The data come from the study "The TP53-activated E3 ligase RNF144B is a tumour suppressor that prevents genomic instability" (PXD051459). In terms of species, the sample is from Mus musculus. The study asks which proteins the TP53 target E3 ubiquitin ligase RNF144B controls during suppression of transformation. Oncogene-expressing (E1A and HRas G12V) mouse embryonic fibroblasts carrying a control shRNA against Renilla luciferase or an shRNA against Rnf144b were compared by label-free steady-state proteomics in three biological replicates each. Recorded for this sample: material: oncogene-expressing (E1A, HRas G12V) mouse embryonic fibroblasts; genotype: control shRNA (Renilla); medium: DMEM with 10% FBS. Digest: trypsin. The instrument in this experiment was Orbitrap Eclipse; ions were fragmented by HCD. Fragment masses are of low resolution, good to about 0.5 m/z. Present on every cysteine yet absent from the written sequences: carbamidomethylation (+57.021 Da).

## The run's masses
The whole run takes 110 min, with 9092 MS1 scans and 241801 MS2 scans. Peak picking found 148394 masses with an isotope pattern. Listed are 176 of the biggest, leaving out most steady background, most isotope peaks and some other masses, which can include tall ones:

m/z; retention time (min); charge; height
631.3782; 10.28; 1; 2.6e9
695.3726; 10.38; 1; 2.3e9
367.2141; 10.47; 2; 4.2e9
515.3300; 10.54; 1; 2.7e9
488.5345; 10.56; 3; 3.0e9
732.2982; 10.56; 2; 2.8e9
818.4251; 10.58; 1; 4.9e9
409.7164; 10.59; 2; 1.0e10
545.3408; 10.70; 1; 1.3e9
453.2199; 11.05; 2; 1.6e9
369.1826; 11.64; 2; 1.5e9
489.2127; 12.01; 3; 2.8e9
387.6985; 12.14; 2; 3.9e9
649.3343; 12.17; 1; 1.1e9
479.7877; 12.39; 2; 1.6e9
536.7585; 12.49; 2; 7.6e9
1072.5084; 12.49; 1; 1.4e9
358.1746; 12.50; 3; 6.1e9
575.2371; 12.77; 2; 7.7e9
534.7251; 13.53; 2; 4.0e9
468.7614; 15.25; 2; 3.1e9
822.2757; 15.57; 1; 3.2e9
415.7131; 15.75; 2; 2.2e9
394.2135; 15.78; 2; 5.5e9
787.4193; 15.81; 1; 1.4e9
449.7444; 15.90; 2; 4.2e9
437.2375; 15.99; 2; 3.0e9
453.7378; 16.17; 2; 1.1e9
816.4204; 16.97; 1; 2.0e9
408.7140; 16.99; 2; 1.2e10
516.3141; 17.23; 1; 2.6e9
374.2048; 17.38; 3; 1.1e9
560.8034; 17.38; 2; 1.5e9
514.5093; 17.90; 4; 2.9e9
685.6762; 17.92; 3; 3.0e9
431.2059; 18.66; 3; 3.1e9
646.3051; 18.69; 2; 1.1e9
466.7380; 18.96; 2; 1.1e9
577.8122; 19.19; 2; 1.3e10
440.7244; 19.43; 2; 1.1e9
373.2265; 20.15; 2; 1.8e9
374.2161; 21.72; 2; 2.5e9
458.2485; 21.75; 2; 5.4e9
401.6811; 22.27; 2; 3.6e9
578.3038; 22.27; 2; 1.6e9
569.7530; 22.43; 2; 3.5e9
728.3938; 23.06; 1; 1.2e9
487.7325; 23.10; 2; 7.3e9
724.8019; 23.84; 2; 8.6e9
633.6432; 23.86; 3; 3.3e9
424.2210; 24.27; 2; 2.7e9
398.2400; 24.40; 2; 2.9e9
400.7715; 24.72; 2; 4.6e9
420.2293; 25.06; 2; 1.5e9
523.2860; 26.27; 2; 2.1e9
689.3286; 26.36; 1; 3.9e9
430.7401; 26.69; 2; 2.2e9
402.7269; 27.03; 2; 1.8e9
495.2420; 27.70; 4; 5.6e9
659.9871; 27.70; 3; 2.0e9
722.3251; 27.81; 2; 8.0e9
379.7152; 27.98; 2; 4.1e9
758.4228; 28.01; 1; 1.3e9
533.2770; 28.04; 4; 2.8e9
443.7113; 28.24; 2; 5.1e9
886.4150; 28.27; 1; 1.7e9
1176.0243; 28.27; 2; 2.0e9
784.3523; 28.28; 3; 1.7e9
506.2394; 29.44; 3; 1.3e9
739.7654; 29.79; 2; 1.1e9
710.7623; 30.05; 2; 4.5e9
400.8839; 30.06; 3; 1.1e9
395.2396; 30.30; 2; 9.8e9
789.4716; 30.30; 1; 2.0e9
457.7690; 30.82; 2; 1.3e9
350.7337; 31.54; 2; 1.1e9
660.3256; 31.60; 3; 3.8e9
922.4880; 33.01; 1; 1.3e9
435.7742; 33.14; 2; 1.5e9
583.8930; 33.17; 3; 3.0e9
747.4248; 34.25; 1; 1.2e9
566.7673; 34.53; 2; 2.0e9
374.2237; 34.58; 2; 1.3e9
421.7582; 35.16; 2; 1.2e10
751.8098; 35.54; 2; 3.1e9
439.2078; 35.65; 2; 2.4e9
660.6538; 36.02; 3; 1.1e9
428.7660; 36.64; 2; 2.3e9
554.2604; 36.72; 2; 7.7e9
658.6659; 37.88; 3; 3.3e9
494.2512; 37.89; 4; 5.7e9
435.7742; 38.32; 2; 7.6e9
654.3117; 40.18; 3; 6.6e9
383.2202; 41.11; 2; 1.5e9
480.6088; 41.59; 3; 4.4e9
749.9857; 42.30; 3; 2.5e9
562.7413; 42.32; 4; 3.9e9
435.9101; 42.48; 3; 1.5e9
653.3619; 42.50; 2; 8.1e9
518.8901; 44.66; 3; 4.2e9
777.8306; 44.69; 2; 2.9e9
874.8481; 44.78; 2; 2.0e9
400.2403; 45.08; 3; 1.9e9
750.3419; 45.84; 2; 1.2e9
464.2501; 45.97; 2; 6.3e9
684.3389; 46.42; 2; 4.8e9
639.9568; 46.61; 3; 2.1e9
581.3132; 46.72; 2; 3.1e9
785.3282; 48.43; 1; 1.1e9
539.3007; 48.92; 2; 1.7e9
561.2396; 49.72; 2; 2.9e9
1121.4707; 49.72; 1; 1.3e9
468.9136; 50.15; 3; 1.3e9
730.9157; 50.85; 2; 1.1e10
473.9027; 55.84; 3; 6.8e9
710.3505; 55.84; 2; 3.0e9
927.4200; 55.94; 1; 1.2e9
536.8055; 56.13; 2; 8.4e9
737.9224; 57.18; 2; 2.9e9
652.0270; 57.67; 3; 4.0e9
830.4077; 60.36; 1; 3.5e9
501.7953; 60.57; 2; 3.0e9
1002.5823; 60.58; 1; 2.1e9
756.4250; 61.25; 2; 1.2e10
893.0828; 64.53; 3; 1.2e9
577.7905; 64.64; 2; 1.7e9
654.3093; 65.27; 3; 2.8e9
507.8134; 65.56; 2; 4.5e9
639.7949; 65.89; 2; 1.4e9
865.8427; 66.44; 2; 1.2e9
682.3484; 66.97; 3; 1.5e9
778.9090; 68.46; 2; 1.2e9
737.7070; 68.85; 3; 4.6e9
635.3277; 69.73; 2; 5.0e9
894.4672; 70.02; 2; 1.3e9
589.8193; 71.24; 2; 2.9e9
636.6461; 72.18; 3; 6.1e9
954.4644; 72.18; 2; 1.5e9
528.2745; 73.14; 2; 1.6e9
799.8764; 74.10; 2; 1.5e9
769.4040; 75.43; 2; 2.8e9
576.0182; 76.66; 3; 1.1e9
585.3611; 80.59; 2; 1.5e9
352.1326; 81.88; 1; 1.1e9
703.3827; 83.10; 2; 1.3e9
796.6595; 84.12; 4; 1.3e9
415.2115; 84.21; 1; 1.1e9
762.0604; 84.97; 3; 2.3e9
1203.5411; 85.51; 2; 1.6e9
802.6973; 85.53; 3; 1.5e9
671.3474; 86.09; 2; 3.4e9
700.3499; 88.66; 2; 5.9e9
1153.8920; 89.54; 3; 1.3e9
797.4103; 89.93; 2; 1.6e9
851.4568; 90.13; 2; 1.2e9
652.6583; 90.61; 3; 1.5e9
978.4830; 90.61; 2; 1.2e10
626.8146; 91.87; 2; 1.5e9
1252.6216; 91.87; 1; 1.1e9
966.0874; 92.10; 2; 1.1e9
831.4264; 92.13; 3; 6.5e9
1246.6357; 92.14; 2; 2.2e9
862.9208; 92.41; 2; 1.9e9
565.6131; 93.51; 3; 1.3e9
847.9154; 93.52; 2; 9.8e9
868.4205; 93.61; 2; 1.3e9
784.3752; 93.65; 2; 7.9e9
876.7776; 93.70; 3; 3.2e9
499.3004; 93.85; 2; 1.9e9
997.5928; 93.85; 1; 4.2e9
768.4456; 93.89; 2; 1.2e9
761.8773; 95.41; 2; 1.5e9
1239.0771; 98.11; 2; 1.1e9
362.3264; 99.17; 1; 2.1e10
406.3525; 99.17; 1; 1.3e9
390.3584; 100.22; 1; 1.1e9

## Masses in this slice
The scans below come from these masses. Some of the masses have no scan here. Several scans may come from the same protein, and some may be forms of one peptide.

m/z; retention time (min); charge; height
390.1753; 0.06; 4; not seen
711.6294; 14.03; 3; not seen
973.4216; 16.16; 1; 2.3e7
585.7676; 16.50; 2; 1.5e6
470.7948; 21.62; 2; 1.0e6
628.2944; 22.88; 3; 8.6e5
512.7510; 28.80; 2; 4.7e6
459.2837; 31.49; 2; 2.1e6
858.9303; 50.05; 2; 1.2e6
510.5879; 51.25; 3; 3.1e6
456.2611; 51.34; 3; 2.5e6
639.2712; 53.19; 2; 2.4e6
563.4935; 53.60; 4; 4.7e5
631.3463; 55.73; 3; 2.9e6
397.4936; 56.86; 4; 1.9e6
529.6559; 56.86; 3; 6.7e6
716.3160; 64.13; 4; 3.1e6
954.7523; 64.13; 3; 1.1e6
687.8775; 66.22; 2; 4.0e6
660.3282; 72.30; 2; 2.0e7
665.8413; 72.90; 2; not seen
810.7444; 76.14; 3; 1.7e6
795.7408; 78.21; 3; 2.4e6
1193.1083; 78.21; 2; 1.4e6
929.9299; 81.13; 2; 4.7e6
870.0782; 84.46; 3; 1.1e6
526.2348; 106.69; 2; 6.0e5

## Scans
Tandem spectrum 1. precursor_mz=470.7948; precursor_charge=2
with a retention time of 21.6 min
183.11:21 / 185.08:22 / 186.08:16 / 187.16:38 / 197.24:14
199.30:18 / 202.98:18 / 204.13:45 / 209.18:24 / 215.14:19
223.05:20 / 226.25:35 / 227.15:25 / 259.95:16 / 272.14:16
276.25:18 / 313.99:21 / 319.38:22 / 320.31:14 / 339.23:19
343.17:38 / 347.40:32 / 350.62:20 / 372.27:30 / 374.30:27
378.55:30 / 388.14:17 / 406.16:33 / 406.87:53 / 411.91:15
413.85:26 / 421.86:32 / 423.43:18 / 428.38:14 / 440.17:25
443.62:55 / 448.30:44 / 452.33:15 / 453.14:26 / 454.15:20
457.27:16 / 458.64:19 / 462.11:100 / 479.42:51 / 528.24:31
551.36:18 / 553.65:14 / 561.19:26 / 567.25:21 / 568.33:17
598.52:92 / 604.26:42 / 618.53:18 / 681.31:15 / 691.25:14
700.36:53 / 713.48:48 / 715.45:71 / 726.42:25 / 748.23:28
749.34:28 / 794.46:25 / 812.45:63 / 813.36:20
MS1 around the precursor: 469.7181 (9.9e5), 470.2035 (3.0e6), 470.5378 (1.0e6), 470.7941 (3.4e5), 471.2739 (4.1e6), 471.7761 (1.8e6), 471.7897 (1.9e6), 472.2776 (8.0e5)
ID: KVDPQLLK (confident)
Annotated peaks:
343.17 → b(3)
406.87 → y(7)^2
440.17 → b(4)
462.11 → precursor-H2O^2
551.36 → b(5)-NH3
598.52 → y(5)
681.31 → b(6)
713.48 → y(6)
794.46 → b(7)
812.45 → y(7)
813.36 → y(7) isotope

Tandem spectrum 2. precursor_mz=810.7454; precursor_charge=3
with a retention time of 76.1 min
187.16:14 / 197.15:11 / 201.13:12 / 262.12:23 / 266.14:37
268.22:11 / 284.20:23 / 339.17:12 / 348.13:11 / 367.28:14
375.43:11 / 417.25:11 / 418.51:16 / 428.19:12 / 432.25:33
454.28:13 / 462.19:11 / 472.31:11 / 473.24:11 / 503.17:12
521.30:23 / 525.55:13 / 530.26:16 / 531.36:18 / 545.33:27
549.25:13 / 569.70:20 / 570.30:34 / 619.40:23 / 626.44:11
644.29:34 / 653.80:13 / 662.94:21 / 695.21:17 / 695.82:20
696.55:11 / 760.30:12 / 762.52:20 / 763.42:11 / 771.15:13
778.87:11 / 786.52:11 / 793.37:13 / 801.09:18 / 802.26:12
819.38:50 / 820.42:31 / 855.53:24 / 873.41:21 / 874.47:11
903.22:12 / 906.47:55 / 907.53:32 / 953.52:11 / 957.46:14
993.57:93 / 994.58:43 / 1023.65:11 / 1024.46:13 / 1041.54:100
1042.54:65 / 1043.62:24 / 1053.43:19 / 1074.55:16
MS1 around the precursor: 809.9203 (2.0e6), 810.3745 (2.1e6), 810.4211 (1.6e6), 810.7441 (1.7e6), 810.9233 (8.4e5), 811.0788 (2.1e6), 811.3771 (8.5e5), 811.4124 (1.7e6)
ID: PGLVSASSSSPAPVSLSSGGCLGLDK (confident)
Annotated peaks:
262.12 → y(2)
268.22 → b(3)
367.28 → b(4)
432.25 → y(4)
454.28 → b(5)
545.33 → y(5)
569.70 → b(13)^2
619.40 → b(14)^2
653.80 → b(15)-H2O^2
662.94 → b(15)^2
695.82 → y(14)^2
762.52 → y(7)
763.42 → y(7) isotope
786.52 → b(9)
819.38 → y(8)
820.42 → y(8) isotope
873.41 → b(10)
874.47 → b(10) isotope
906.47 → y(9)
907.53 → y(9) isotope
953.52 → y(20)^2
993.57 → y(10)
994.58 → y(10) isotope
1041.54 → b(12)
1042.54 → b(12) isotope

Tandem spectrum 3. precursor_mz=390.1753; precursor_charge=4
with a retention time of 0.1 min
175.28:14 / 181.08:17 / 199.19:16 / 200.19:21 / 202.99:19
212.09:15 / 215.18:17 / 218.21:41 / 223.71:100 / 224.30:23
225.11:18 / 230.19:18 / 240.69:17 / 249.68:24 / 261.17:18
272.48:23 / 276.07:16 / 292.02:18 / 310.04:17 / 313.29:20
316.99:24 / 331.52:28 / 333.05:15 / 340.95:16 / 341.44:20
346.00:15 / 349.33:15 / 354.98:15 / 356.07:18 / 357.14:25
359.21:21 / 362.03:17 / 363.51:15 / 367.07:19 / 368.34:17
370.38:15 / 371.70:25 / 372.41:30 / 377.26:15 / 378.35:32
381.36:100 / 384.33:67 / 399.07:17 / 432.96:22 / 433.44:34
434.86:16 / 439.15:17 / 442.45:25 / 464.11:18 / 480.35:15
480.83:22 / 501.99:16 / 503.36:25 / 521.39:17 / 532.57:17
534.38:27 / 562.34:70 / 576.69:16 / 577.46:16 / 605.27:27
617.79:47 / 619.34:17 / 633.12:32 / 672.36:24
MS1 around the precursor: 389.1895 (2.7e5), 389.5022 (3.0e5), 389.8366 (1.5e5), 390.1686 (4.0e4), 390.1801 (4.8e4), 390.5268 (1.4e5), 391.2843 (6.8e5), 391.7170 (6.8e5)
ID: MAAQPGPGSAASPGCAGA (possible)
Annotated peaks:
202.99 → b(2)
218.21 → y(3)
378.35 → y(4)
434.86 → b(10)^2
562.34 → b(13)^2
619.34 → y(7)

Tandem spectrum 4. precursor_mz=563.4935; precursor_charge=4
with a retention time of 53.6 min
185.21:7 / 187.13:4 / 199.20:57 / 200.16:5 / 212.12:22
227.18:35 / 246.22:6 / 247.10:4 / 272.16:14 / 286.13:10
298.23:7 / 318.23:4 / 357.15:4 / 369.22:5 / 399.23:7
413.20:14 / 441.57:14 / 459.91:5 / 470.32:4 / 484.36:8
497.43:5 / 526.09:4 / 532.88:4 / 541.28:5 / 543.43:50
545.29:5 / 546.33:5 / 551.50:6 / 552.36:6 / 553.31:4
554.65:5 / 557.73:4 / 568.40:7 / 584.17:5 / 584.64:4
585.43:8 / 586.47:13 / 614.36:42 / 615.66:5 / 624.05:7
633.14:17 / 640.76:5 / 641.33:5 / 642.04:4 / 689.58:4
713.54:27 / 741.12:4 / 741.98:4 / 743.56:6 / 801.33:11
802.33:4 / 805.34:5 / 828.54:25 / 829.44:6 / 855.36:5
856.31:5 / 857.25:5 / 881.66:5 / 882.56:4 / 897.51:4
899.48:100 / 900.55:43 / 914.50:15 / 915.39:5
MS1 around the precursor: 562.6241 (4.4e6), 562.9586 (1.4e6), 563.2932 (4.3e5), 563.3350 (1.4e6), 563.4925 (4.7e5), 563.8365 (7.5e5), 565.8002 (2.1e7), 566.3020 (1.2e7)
ID: EAAPDTGAEPSPEDSDPTYSSK (probable)
Annotated peaks:
272.16 → b(3)
369.22 → b(4)
484.36 → y(4) or b(5)
585.43 → y(5) or b(6)
614.36 → a(7)
713.54 → b(8)

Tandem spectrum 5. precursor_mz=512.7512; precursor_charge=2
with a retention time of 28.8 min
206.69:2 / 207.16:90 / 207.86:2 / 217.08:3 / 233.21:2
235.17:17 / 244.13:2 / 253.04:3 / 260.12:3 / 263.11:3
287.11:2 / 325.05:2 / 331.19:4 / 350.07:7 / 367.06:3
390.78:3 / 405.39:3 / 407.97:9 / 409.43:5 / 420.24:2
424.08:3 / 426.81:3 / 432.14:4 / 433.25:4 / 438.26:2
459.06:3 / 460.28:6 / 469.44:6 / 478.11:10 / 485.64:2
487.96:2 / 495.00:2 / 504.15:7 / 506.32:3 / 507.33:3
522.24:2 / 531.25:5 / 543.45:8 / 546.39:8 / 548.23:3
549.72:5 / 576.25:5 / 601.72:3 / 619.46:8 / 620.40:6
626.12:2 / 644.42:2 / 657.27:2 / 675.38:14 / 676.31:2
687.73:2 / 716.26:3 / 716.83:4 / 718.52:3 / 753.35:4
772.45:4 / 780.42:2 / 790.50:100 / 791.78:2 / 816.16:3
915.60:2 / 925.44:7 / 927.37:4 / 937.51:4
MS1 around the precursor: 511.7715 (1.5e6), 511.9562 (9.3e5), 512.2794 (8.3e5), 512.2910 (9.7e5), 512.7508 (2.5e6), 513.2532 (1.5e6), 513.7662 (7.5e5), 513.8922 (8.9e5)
ID: SFDENTAIK (confident)
Annotated peaks:
207.16 → a(2)
217.08 → b(2)-H2O
235.17 → b(2)
260.12 → y(2)
331.19 → y(3)
350.07 → b(3)
546.39 → y(5)
576.25 → b(5)-NH3
675.38 → y(6)
772.45 → y(7)-H2O
790.50 → y(7)
937.51 → y(8)

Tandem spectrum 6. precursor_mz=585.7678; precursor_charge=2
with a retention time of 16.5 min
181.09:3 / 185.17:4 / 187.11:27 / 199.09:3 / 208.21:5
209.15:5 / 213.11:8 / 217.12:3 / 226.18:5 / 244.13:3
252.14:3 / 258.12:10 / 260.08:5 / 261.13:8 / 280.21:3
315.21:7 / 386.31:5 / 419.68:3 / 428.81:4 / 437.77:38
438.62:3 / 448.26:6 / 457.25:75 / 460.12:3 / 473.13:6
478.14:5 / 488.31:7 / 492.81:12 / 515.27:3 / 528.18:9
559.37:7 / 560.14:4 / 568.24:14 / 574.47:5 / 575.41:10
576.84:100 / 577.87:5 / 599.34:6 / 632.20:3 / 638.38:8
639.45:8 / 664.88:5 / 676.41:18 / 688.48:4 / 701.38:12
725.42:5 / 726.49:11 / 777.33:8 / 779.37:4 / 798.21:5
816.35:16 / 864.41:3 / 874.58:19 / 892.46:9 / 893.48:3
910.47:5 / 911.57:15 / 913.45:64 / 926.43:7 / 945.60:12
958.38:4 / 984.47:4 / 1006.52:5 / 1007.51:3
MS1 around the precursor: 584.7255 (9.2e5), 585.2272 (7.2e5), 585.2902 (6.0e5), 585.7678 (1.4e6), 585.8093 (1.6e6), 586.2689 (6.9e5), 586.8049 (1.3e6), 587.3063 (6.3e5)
ID: DAAPDGEEAPAK (confident)
Annotated peaks:
187.11 → b(2)
258.12 → b(3)
315.21 → y(3)
386.31 → y(4)
457.25 → y(9)^2
492.81 → y(10)^2
515.27 → y(5)
528.18 → y(11)^2
576.84 → precursor-H2O^2
701.38 → y(7)
816.35 → y(8)
913.45 → y(9)
984.47 → y(10)
1006.52 → b(11)-H2O
1007.51 → b(11)-H2O isotope

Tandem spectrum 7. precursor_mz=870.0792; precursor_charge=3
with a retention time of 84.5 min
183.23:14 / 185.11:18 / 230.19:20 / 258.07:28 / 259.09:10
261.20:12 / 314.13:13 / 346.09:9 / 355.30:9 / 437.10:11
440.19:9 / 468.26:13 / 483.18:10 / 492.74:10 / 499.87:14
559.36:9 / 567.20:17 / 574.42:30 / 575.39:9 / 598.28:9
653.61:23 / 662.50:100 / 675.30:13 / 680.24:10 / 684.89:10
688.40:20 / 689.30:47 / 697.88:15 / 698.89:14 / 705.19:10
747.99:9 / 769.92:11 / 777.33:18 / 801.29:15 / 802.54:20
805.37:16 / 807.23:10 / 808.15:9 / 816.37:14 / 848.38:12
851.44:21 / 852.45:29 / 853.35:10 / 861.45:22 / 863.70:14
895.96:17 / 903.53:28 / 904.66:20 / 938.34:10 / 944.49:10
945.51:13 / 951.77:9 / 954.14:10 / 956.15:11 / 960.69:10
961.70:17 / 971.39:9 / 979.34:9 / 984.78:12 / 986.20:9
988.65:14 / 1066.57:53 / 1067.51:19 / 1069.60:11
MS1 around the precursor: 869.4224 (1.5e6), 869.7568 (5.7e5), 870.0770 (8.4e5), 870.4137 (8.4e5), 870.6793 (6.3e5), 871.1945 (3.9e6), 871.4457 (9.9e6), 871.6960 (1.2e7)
ID: ALEEYLVCHGIPCYTLDGDNIR (confident)
Annotated peaks:
185.11 → b(2)
314.13 → b(3)
574.42 → y(5)
575.39 → y(5) isotope
662.50 → y(11)^2
689.30 → y(6)
802.54 → y(7)
895.96 → y(15)^2
903.53 → y(8)
904.66 → y(8) isotope
945.51 → y(16)^2
960.69 → b(16)^2
1066.57 → y(9)
1067.51 → y(9) isotope

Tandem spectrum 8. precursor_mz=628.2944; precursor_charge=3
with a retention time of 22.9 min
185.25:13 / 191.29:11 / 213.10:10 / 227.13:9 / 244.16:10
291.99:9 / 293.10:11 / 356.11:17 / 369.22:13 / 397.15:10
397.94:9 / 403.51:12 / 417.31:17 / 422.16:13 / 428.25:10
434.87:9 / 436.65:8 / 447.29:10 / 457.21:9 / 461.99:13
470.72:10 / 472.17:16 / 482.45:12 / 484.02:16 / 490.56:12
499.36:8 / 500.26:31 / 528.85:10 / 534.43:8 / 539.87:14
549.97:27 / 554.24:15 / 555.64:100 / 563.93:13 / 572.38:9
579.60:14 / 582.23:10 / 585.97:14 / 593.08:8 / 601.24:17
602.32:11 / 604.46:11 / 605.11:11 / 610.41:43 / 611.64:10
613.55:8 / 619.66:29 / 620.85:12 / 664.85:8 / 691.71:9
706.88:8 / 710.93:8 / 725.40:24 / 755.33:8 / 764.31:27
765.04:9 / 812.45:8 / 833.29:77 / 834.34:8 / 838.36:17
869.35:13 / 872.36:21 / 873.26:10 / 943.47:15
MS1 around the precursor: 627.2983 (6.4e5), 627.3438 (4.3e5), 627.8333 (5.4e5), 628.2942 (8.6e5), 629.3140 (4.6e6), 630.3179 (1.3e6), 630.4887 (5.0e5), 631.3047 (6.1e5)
ID: AFHGAAGEAGAAFGNHGANR (confident)
Annotated peaks:
356.11 → b(3)
417.31 → y(4)
470.72 → b(11)^2
554.24 → y(5)
555.64 → y(18)^3
664.85 → y(14)^2
725.40 → y(7)
755.33 → y(17)-H2O^2
764.31 → y(17)^2
812.45 → b(9)
833.29 → y(18)^2
869.35 → b(10)
872.36 → y(8)
873.26 → y(8) isotope
943.47 → y(9)

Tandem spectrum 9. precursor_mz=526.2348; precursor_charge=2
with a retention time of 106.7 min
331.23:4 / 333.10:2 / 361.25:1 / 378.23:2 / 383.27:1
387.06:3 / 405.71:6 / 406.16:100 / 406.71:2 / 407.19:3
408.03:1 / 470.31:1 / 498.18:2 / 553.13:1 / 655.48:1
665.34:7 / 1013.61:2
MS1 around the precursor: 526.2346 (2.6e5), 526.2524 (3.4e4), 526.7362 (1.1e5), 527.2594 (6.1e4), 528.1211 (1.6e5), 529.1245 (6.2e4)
ID: unknown

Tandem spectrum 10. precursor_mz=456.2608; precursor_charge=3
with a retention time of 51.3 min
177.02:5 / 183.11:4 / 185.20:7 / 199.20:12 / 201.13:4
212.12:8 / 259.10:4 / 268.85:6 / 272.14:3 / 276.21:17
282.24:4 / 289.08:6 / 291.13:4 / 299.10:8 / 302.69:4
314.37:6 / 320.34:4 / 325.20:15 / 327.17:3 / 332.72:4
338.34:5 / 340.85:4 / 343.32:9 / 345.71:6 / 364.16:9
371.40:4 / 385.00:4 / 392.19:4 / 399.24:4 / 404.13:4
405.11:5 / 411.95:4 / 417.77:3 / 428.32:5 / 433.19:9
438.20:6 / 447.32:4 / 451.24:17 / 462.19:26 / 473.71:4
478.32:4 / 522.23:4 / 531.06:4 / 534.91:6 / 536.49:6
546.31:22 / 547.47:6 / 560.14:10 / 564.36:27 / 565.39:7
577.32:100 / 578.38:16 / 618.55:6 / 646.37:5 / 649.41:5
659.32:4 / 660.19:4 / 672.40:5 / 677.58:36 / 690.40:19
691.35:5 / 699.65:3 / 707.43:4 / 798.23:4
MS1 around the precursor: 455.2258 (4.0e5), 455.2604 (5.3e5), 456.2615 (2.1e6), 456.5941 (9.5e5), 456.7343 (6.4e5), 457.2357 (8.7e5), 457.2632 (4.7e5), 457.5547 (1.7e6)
ID: ILHSILLN[Deamidated]GETR (confident)
Annotated peaks:
199.20 → a(2)
276.21 → y(2)
345.71 → y(6)^2
364.16 → b(3)
433.19 → b(4)-H2O
451.24 → b(4)
462.19 → y(4)
546.31 → b(10)^2 or b(5)-H2O
564.36 → b(5)
565.39 → b(5) isotope
577.32 → y(5)
578.38 → y(5) isotope
677.58 → b(6)
690.40 → y(6)
691.35 → y(6) isotope

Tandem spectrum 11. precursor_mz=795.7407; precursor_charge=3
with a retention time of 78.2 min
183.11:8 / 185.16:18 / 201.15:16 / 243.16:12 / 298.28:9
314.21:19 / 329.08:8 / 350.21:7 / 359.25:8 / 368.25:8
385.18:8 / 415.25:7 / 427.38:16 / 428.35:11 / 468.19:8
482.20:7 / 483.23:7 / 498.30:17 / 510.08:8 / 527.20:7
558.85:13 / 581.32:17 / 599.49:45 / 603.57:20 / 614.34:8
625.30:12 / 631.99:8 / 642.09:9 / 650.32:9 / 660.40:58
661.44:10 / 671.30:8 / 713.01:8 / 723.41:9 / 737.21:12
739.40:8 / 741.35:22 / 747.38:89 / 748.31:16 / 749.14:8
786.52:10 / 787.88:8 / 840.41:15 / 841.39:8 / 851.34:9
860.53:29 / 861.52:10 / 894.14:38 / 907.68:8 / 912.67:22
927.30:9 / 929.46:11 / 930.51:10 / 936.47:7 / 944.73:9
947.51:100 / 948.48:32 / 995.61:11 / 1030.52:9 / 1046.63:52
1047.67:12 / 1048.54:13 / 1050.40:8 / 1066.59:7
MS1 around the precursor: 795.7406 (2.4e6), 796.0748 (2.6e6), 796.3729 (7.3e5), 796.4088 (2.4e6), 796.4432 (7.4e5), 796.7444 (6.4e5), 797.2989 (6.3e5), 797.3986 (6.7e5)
ID: ALLEATPDTPACVVSLSGNQSVR (confident)
Annotated peaks:
185.16 → b(2)
298.28 → b(3)
427.38 → b(4)
498.30 → b(5)
581.32 → b(6)-H2O
599.49 → b(6)
603.57 → y(5)
660.40 → y(6)
661.44 → y(6) isotope
747.38 → y(7)
748.31 → y(7) isotope
787.88 → y(15)^2
860.53 → y(8)
861.52 → y(8) isotope
894.14 → y(17)^2
912.67 → b(9)
929.46 → y(9)-H2O
944.73 → y(18)^2
947.51 → y(9)
948.48 → y(9) isotope
1046.63 → y(10)
1047.67 → y(10) isotope

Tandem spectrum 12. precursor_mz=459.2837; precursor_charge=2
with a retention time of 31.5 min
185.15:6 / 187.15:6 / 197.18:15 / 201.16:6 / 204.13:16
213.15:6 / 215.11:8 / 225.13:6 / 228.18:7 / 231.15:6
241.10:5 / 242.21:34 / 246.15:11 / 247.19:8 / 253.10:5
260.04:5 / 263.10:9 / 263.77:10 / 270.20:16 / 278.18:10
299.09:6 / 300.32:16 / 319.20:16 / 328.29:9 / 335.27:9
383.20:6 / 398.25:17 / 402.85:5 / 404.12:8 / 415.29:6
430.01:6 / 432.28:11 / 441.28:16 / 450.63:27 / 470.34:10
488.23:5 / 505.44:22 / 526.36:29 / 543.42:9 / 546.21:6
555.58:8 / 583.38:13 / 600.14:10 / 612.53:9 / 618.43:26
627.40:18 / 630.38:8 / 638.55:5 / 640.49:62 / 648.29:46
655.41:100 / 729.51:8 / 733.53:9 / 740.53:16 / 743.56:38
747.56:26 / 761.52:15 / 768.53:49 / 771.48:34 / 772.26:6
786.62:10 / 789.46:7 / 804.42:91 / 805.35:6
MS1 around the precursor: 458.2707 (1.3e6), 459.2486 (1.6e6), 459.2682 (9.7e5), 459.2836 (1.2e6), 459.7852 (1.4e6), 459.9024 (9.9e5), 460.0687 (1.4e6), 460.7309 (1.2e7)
ID: RILSLGMK (confident)
Annotated peaks:
242.21 → a(2)
253.10 → b(2)-NH3
270.20 → b(2)
278.18 → y(2)
335.27 → y(3)
383.20 → b(3)
470.34 → b(4)
583.38 → b(5)
630.38 → y(6)-H2O
640.49 → b(6)
648.29 → y(6)
761.52 → y(7)
771.48 → b(7)

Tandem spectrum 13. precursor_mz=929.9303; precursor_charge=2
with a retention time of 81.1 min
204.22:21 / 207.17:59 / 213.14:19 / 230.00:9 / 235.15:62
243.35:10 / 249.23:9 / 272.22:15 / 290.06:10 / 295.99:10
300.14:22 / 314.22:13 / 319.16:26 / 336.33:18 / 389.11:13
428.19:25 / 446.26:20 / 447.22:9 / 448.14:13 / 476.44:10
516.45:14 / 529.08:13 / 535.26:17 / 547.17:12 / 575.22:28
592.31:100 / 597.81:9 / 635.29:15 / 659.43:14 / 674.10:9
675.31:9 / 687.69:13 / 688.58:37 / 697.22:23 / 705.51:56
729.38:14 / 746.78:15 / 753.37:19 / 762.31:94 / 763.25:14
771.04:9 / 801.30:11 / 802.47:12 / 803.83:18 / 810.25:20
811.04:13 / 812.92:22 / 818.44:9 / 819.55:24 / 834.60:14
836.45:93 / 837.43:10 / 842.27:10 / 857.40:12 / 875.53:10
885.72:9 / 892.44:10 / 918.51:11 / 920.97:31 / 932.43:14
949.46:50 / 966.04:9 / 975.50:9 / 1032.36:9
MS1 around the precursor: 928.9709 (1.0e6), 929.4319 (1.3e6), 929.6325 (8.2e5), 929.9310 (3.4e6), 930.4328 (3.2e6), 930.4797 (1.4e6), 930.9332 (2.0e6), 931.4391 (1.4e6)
ID: SFTPDSQFIMIGSEDGK (confident)
Annotated peaks:
204.22 → y(2)
207.17 → a(2)
235.15 → b(2)
319.16 → y(3)
336.33 → b(3)
448.14 → y(4)
535.26 → y(5)
592.31 → y(6)
635.29 → b(6)
705.51 → y(7)
762.31 → y(14)^2
812.92 → y(15)^2
818.44 → y(8)-H2O
836.45 → y(8)
837.43 → y(8) isotope
892.44 → b(8)-H2O
920.97 → precursor-H2O^2
949.46 → y(9)

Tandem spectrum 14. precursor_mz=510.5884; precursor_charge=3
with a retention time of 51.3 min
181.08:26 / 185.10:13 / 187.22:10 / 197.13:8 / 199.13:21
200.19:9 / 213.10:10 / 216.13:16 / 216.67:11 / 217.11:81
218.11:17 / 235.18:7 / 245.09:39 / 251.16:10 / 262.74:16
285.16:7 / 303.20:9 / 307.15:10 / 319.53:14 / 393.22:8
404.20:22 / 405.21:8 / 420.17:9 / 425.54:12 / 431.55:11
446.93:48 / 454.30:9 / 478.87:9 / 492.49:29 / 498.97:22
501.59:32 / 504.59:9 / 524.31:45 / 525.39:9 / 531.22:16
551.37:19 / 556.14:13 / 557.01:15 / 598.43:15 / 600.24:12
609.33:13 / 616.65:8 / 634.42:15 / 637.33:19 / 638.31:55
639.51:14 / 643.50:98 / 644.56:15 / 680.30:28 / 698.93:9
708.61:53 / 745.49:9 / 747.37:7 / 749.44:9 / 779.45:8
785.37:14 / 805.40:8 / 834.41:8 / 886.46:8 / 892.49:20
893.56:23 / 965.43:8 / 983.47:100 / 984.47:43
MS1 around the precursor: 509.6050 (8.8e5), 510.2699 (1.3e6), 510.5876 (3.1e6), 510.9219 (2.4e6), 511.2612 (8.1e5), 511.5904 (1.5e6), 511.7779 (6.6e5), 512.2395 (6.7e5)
ID: DESSKPTFSFSVAK (confident)
Annotated peaks:
217.11 → a(2)
218.11 → y(2)
245.09 → b(2)
393.22 → y(7)^2
404.20 → y(4)
405.21 → y(4) isotope
446.93 → b(8)^2
492.49 → y(9)^2
504.59 → precursor-H2O^3
551.37 → y(5)
598.43 → b(11)-H2O^2
600.24 → y(11)^2
638.31 → y(6)
643.50 → y(12)^2
785.37 → y(7)
886.46 → y(8)
892.49 → b(8)
983.47 → y(9)
984.47 → y(9) isotope

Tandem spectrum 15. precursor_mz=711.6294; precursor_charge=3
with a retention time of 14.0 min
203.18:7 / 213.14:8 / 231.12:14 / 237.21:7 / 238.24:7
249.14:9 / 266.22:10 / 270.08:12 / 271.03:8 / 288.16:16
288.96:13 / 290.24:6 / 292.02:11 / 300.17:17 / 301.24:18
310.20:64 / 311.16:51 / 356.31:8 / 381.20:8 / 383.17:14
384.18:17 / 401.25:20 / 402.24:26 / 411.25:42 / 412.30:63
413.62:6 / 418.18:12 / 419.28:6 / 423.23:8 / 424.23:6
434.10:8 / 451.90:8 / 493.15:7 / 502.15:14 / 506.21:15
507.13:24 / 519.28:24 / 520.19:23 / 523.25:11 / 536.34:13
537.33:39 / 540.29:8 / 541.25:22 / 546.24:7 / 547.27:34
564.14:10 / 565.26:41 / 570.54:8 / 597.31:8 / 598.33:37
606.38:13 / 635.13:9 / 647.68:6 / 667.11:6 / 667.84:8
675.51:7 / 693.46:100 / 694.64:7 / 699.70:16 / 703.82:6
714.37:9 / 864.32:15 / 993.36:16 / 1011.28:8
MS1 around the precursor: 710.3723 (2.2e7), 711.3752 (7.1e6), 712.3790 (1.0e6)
ID: KHQEDEEDEEEEVSESGK (confident)
Annotated peaks:
238.24 → a(2)
249.14 → b(2)-NH3
266.22 → b(2)
384.18 → b(6)^2
402.24 → y(4)-H2O
506.21 → b(4)-NH3 or b(8)^2
507.13 → y(5)
523.25 → b(4)
606.38 → y(6)
635.13 → b(10)^2
699.70 → b(11)^2
864.32 → y(8)
993.36 → y(9) or b(8)-H2O
1011.28 → b(8)

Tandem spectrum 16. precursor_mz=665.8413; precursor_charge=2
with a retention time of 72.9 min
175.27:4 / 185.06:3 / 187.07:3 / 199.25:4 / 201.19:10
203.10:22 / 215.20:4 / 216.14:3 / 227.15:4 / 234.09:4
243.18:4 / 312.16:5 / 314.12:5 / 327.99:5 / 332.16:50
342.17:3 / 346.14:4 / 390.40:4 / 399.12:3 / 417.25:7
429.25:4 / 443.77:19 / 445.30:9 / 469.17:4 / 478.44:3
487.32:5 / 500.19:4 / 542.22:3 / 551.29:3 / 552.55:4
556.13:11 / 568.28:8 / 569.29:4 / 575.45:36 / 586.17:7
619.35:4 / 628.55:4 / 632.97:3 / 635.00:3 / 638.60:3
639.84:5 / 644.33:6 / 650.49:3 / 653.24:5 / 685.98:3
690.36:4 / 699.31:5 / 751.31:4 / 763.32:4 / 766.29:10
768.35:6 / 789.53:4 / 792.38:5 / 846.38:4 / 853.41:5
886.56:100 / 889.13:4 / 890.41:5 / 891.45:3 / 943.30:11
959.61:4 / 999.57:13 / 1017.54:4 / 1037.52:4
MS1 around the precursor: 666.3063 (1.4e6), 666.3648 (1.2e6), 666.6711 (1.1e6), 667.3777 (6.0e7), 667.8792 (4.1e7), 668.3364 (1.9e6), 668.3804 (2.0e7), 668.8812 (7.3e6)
ID: MAELPVDPMLSK (confident)
Annotated peaks:
185.06 → b(2)-H2O
203.10 → b(2)
234.09 → y(2)
314.12 → b(3)-H2O
332.16 → b(3)
417.25 → a(4)
443.77 → y(8)^2
445.30 → b(4)
478.44 → y(4)
542.22 → b(5)
575.45 → y(5)
690.36 → y(6)
789.53 → y(7)
853.41 → b(8)
886.56 → y(8)
999.57 → y(9)

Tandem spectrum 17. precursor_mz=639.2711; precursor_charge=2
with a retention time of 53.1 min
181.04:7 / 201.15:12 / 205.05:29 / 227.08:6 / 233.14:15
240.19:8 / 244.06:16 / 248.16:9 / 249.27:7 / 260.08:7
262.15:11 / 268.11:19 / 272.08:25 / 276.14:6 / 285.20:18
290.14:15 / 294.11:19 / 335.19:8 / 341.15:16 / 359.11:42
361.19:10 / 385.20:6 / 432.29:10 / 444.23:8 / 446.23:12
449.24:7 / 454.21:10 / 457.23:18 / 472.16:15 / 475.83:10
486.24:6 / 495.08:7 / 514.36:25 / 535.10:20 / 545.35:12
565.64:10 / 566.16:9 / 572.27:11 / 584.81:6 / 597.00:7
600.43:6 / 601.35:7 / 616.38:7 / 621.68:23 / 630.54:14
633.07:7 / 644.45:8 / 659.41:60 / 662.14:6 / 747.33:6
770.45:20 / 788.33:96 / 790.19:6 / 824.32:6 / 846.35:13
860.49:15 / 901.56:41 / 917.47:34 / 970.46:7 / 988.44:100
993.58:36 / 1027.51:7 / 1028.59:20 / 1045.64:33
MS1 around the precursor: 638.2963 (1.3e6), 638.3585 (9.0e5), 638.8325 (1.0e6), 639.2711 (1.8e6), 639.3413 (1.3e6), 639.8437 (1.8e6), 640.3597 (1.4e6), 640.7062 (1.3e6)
ID: ECSLESDYFK (confident)
Annotated peaks:
262.15 → a(2)
272.08 → b(2)-H2O
276.14 → y(2)-H2O
290.14 → b(2)
294.11 → y(2)
359.11 → b(3)-H2O
457.23 → y(3)
472.16 → b(4)-H2O
572.27 → y(4)
601.35 → b(5)-H2O
630.54 → precursor-H2O^2
659.41 → y(5)
788.33 → y(6)
901.56 → y(7)
970.46 → y(8)-H2O
988.44 → y(8)

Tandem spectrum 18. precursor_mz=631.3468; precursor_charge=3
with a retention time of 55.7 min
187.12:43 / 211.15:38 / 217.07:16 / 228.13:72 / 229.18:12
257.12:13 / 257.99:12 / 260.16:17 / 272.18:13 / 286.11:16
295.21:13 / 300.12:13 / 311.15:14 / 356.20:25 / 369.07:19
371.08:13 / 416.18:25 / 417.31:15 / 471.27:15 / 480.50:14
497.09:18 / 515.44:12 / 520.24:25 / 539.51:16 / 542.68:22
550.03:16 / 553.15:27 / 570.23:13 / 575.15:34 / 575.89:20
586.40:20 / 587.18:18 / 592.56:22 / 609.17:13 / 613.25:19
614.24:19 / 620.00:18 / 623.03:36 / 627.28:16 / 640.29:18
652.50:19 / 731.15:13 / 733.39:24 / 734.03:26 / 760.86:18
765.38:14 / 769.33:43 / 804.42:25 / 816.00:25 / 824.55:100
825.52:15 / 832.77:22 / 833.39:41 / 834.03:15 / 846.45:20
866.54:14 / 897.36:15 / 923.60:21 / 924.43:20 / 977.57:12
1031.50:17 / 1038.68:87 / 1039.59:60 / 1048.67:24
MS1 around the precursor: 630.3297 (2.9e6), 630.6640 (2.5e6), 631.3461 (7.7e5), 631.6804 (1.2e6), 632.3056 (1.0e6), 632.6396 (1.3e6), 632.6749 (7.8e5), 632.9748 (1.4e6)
ID: VQQAGELQN[Deamidated]GTLVHGVLK (probable)
Annotated peaks:
211.15 → b(2)-NH3
228.13 → b(2)
260.16 → y(2)
356.20 → b(3)
416.18 → y(4)
553.15 → y(5)
613.25 → b(6)
640.29 → y(12)^2
652.50 → y(6)
733.39 → y(14)^2
765.38 → y(7)
769.33 → y(15)^2
833.39 → y(16)^2
866.54 → y(8)
897.36 → y(17)^2
923.60 → y(9)
1038.68 → y(10)
1039.59 → y(10) isotope

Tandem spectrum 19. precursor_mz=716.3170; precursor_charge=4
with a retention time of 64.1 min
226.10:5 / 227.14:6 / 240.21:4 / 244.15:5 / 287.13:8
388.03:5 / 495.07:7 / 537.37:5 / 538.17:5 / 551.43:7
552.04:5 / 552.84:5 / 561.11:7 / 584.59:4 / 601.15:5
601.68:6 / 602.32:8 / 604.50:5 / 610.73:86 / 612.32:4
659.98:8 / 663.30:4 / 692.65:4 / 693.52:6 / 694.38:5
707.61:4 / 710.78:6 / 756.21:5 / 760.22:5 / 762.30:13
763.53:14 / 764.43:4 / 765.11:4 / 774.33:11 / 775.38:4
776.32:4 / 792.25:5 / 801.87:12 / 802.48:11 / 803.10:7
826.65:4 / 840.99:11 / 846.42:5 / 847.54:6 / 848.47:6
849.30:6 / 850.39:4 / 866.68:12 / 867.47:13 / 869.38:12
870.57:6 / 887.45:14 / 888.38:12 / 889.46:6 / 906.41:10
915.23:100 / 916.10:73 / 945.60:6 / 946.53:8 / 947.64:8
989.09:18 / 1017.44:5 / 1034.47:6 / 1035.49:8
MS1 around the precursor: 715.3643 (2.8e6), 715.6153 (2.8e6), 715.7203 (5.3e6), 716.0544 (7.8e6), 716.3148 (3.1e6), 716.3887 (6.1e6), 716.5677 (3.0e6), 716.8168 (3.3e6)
ID: ENHQTGISPASEHHGGQETEMNTPDR isolated at M+3 (probable)
Annotated peaks:
226.10 → b(2)-H2O
227.14 → b(2)-NH3
244.15 → b(2)
602.32 → y(5)
610.73 → y(10)^2
762.30 → b(7)-H2O
763.53 → b(14)^2
867.47 → b(8)
869.38 → y(15)^2
946.53 → b(9)-H2O or y(8)-NH3
1035.49 → b(10)

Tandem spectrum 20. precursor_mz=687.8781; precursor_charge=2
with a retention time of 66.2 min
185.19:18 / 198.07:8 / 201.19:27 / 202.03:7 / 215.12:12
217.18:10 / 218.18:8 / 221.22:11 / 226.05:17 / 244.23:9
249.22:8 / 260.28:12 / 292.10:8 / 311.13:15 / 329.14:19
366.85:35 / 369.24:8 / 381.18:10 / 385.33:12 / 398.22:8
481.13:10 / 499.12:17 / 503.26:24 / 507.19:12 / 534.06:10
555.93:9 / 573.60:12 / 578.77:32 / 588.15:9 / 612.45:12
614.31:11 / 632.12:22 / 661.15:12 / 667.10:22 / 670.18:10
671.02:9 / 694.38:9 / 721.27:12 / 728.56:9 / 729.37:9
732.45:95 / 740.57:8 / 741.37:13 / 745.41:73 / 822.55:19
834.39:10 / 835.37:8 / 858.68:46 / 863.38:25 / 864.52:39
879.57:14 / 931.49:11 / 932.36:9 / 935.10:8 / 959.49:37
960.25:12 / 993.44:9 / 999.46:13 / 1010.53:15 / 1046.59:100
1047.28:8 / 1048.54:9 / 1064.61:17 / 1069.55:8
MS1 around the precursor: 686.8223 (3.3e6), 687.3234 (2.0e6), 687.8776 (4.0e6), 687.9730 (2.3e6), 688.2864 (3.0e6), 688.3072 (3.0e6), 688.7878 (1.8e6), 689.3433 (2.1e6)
ID: SLQSTILENELK (confident)
Annotated peaks:
201.19 → b(2)
260.28 → y(2)
311.13 → b(3)-H2O
329.14 → b(3)
398.22 → b(4)-H2O
503.26 → y(4)
578.77 → y(10)-H2O^2
614.31 → y(5)-H2O
745.41 → y(6)
858.68 → y(7)
959.49 → y(8)
1046.59 → y(9)

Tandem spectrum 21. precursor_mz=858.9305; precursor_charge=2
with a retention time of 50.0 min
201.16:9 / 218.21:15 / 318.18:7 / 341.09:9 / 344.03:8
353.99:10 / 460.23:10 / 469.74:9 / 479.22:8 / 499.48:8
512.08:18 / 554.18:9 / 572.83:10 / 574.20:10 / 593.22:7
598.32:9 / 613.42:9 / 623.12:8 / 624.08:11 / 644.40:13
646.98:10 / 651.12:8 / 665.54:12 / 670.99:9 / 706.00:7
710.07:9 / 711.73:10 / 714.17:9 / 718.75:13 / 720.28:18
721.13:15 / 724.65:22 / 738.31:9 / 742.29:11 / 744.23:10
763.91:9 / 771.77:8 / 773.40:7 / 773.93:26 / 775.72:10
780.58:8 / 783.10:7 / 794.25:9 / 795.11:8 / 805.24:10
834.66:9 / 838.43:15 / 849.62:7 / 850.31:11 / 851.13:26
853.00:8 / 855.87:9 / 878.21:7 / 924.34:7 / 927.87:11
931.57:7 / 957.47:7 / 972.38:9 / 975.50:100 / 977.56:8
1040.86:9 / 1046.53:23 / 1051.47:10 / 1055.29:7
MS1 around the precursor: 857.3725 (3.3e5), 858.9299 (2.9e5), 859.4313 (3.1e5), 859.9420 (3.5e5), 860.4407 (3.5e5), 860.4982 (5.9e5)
ID: GLGGSGGAGGAPGTPYELAK (probable)
Annotated peaks:
218.21 → y(2)
344.03 → a(5)
460.23 → y(4)
720.28 → y(6)
742.29 → b(11)
773.93 → y(18)^2
957.47 → y(9)-H2O
975.50 → y(9)
1046.53 → y(10)

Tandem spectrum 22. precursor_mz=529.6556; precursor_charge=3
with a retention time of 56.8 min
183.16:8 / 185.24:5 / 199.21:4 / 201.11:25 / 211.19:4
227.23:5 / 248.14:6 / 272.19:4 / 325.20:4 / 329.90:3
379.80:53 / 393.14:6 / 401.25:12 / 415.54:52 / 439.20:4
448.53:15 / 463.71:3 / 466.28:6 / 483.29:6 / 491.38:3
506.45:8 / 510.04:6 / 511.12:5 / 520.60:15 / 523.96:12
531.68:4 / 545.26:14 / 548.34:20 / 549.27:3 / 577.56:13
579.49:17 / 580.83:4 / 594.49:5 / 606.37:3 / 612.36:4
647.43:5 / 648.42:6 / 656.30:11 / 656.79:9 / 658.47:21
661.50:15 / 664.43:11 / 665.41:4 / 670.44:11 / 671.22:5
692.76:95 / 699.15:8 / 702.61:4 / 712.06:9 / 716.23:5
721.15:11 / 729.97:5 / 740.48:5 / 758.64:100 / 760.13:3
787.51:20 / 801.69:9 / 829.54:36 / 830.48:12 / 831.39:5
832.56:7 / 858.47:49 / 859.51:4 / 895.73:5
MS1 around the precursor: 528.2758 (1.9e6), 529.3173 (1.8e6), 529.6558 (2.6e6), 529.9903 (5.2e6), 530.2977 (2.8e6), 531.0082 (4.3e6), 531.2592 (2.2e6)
ID: RPVLLLHPLGGWTK (confident)
Annotated peaks:
248.14 → y(2)
379.80 → y(7)^2
415.54 → b(7)^2
448.53 → y(8)^2
466.28 → b(4)
491.38 → y(4)
520.60 → b(9)^2
523.96 → precursor-H2O^3
548.34 → y(5)
549.27 → y(5) isotope
577.56 → b(11)^2
579.49 → b(5)
658.47 → y(12)-H2O^2
661.50 → y(6)
670.44 → b(12)^2
692.76 → b(6)
712.06 → b(13)-H2O^2
716.23 → y(13)^2
721.15 → b(13)^2
758.64 → y(7)
829.54 → b(7)
830.48 → b(7) isotope
895.73 → y(8)

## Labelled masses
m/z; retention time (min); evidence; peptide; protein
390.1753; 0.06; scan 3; MAAQPGPGSAASPGCAGA (only a guess); Spg11, if the peptide is right
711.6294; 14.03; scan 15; KHQEDEEDEEEEVSESGK; Pre-mRNA-splicing factor ATP-dependent RNA helicase DHX16 (Q80TX4)
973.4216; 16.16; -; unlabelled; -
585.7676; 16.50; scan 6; DAAPDGEEAPAK; Mtrr
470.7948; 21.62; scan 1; KVDPQLLK; Spg11
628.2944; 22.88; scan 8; AFHGAAGEAGAAFGNHGANR; Nrk
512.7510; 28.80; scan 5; SFDENTAIK; Nrk
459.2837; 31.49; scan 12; RILSLGMK; Gemin4
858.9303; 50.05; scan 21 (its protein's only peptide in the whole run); GLGGSGGAGGAPGTPYELAK; Prr12 (rests on one peptide)
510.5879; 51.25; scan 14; DESSKPTFSFSVAK; Nup153
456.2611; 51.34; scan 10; ILHSILLN[Deamidated]GETR; Ube4b
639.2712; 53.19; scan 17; ECSLESDYFK; Ube4b
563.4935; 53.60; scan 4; EAAPDTGAEPSPEDSDPTYSSK; Ccar2
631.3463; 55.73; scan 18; VQQAGELQN[Deamidated]GTLVHGVLK; Rtkn
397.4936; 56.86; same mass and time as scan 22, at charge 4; RPVLLLHPLGGWTK; Papss1
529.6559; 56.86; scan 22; RPVLLLHPLGGWTK; Papss1
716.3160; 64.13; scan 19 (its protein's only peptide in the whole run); ENHQTGISPASEHHGGQETEMNTPDR isolated at M+3; Crybg3 (rests on one peptide)
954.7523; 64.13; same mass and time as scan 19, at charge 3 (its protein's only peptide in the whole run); ENHQTGISPASEHHGGQETEMNTPDR isolated at M+3; Crybg3 (rests on one peptide)
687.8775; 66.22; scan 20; SLQSTILENELK; Nrk
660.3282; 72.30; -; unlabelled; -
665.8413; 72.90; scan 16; MAELPVDPMLSK; Pre-mRNA-splicing factor ATP-dependent RNA helicase DHX16 (Q80TX4)
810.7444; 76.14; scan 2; PGLVSASSSSPAPVSLSSGGCLGLDK; Nup153
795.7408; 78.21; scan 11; ALLEATPDTPACVVSLSGNQSVR; Pfkl
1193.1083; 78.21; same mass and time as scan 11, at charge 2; ALLEATPDTPACVVSLSGNQSVR; Pfkl
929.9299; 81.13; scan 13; SFTPDSQFIMIGSEDGK; Wdr82
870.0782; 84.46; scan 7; ALEEYLVCHGIPCYTLDGDNIR; Papss1
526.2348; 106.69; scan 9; unlabelled; -

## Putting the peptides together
- Scans 2 and 14: 2 peptides of Nuclear pore complex protein Nup153 (Nup153, E9Q3G8). These scans cover residues 813-838 and 1132-1145 of its 1462 residues.
- Scans 5, 8 and 20: 3 peptides of Nik-related protein kinase (Nrk, Q9R0G8). These scans cover residues 1018-1037, 1274-1282 and 1397-1408 of its 1455 residues.
- Scans 7 and 22: 2 peptides of Bifunctional 3'-phosphoadenosine 5'-phosphosulfate synthase 1 (Papss1, Q60967). These scans cover residues 71-92 and 446-459 of its 624 residues.
- Scans 10 and 17: 2 peptides of Ubiquitin conjugation factor E4 B (Ube4b, Q9ES00). These scans cover residues 404-413 and 514-525 of its 1173 residues.
- Scans 15 and 16: 2 peptides of Pre-mRNA-splicing factor ATP-dependent RNA helicase DHX16 (mKIAA0577, Q80TX4). These scans cover residues 132-149 and 792-803 of its 1018 residues.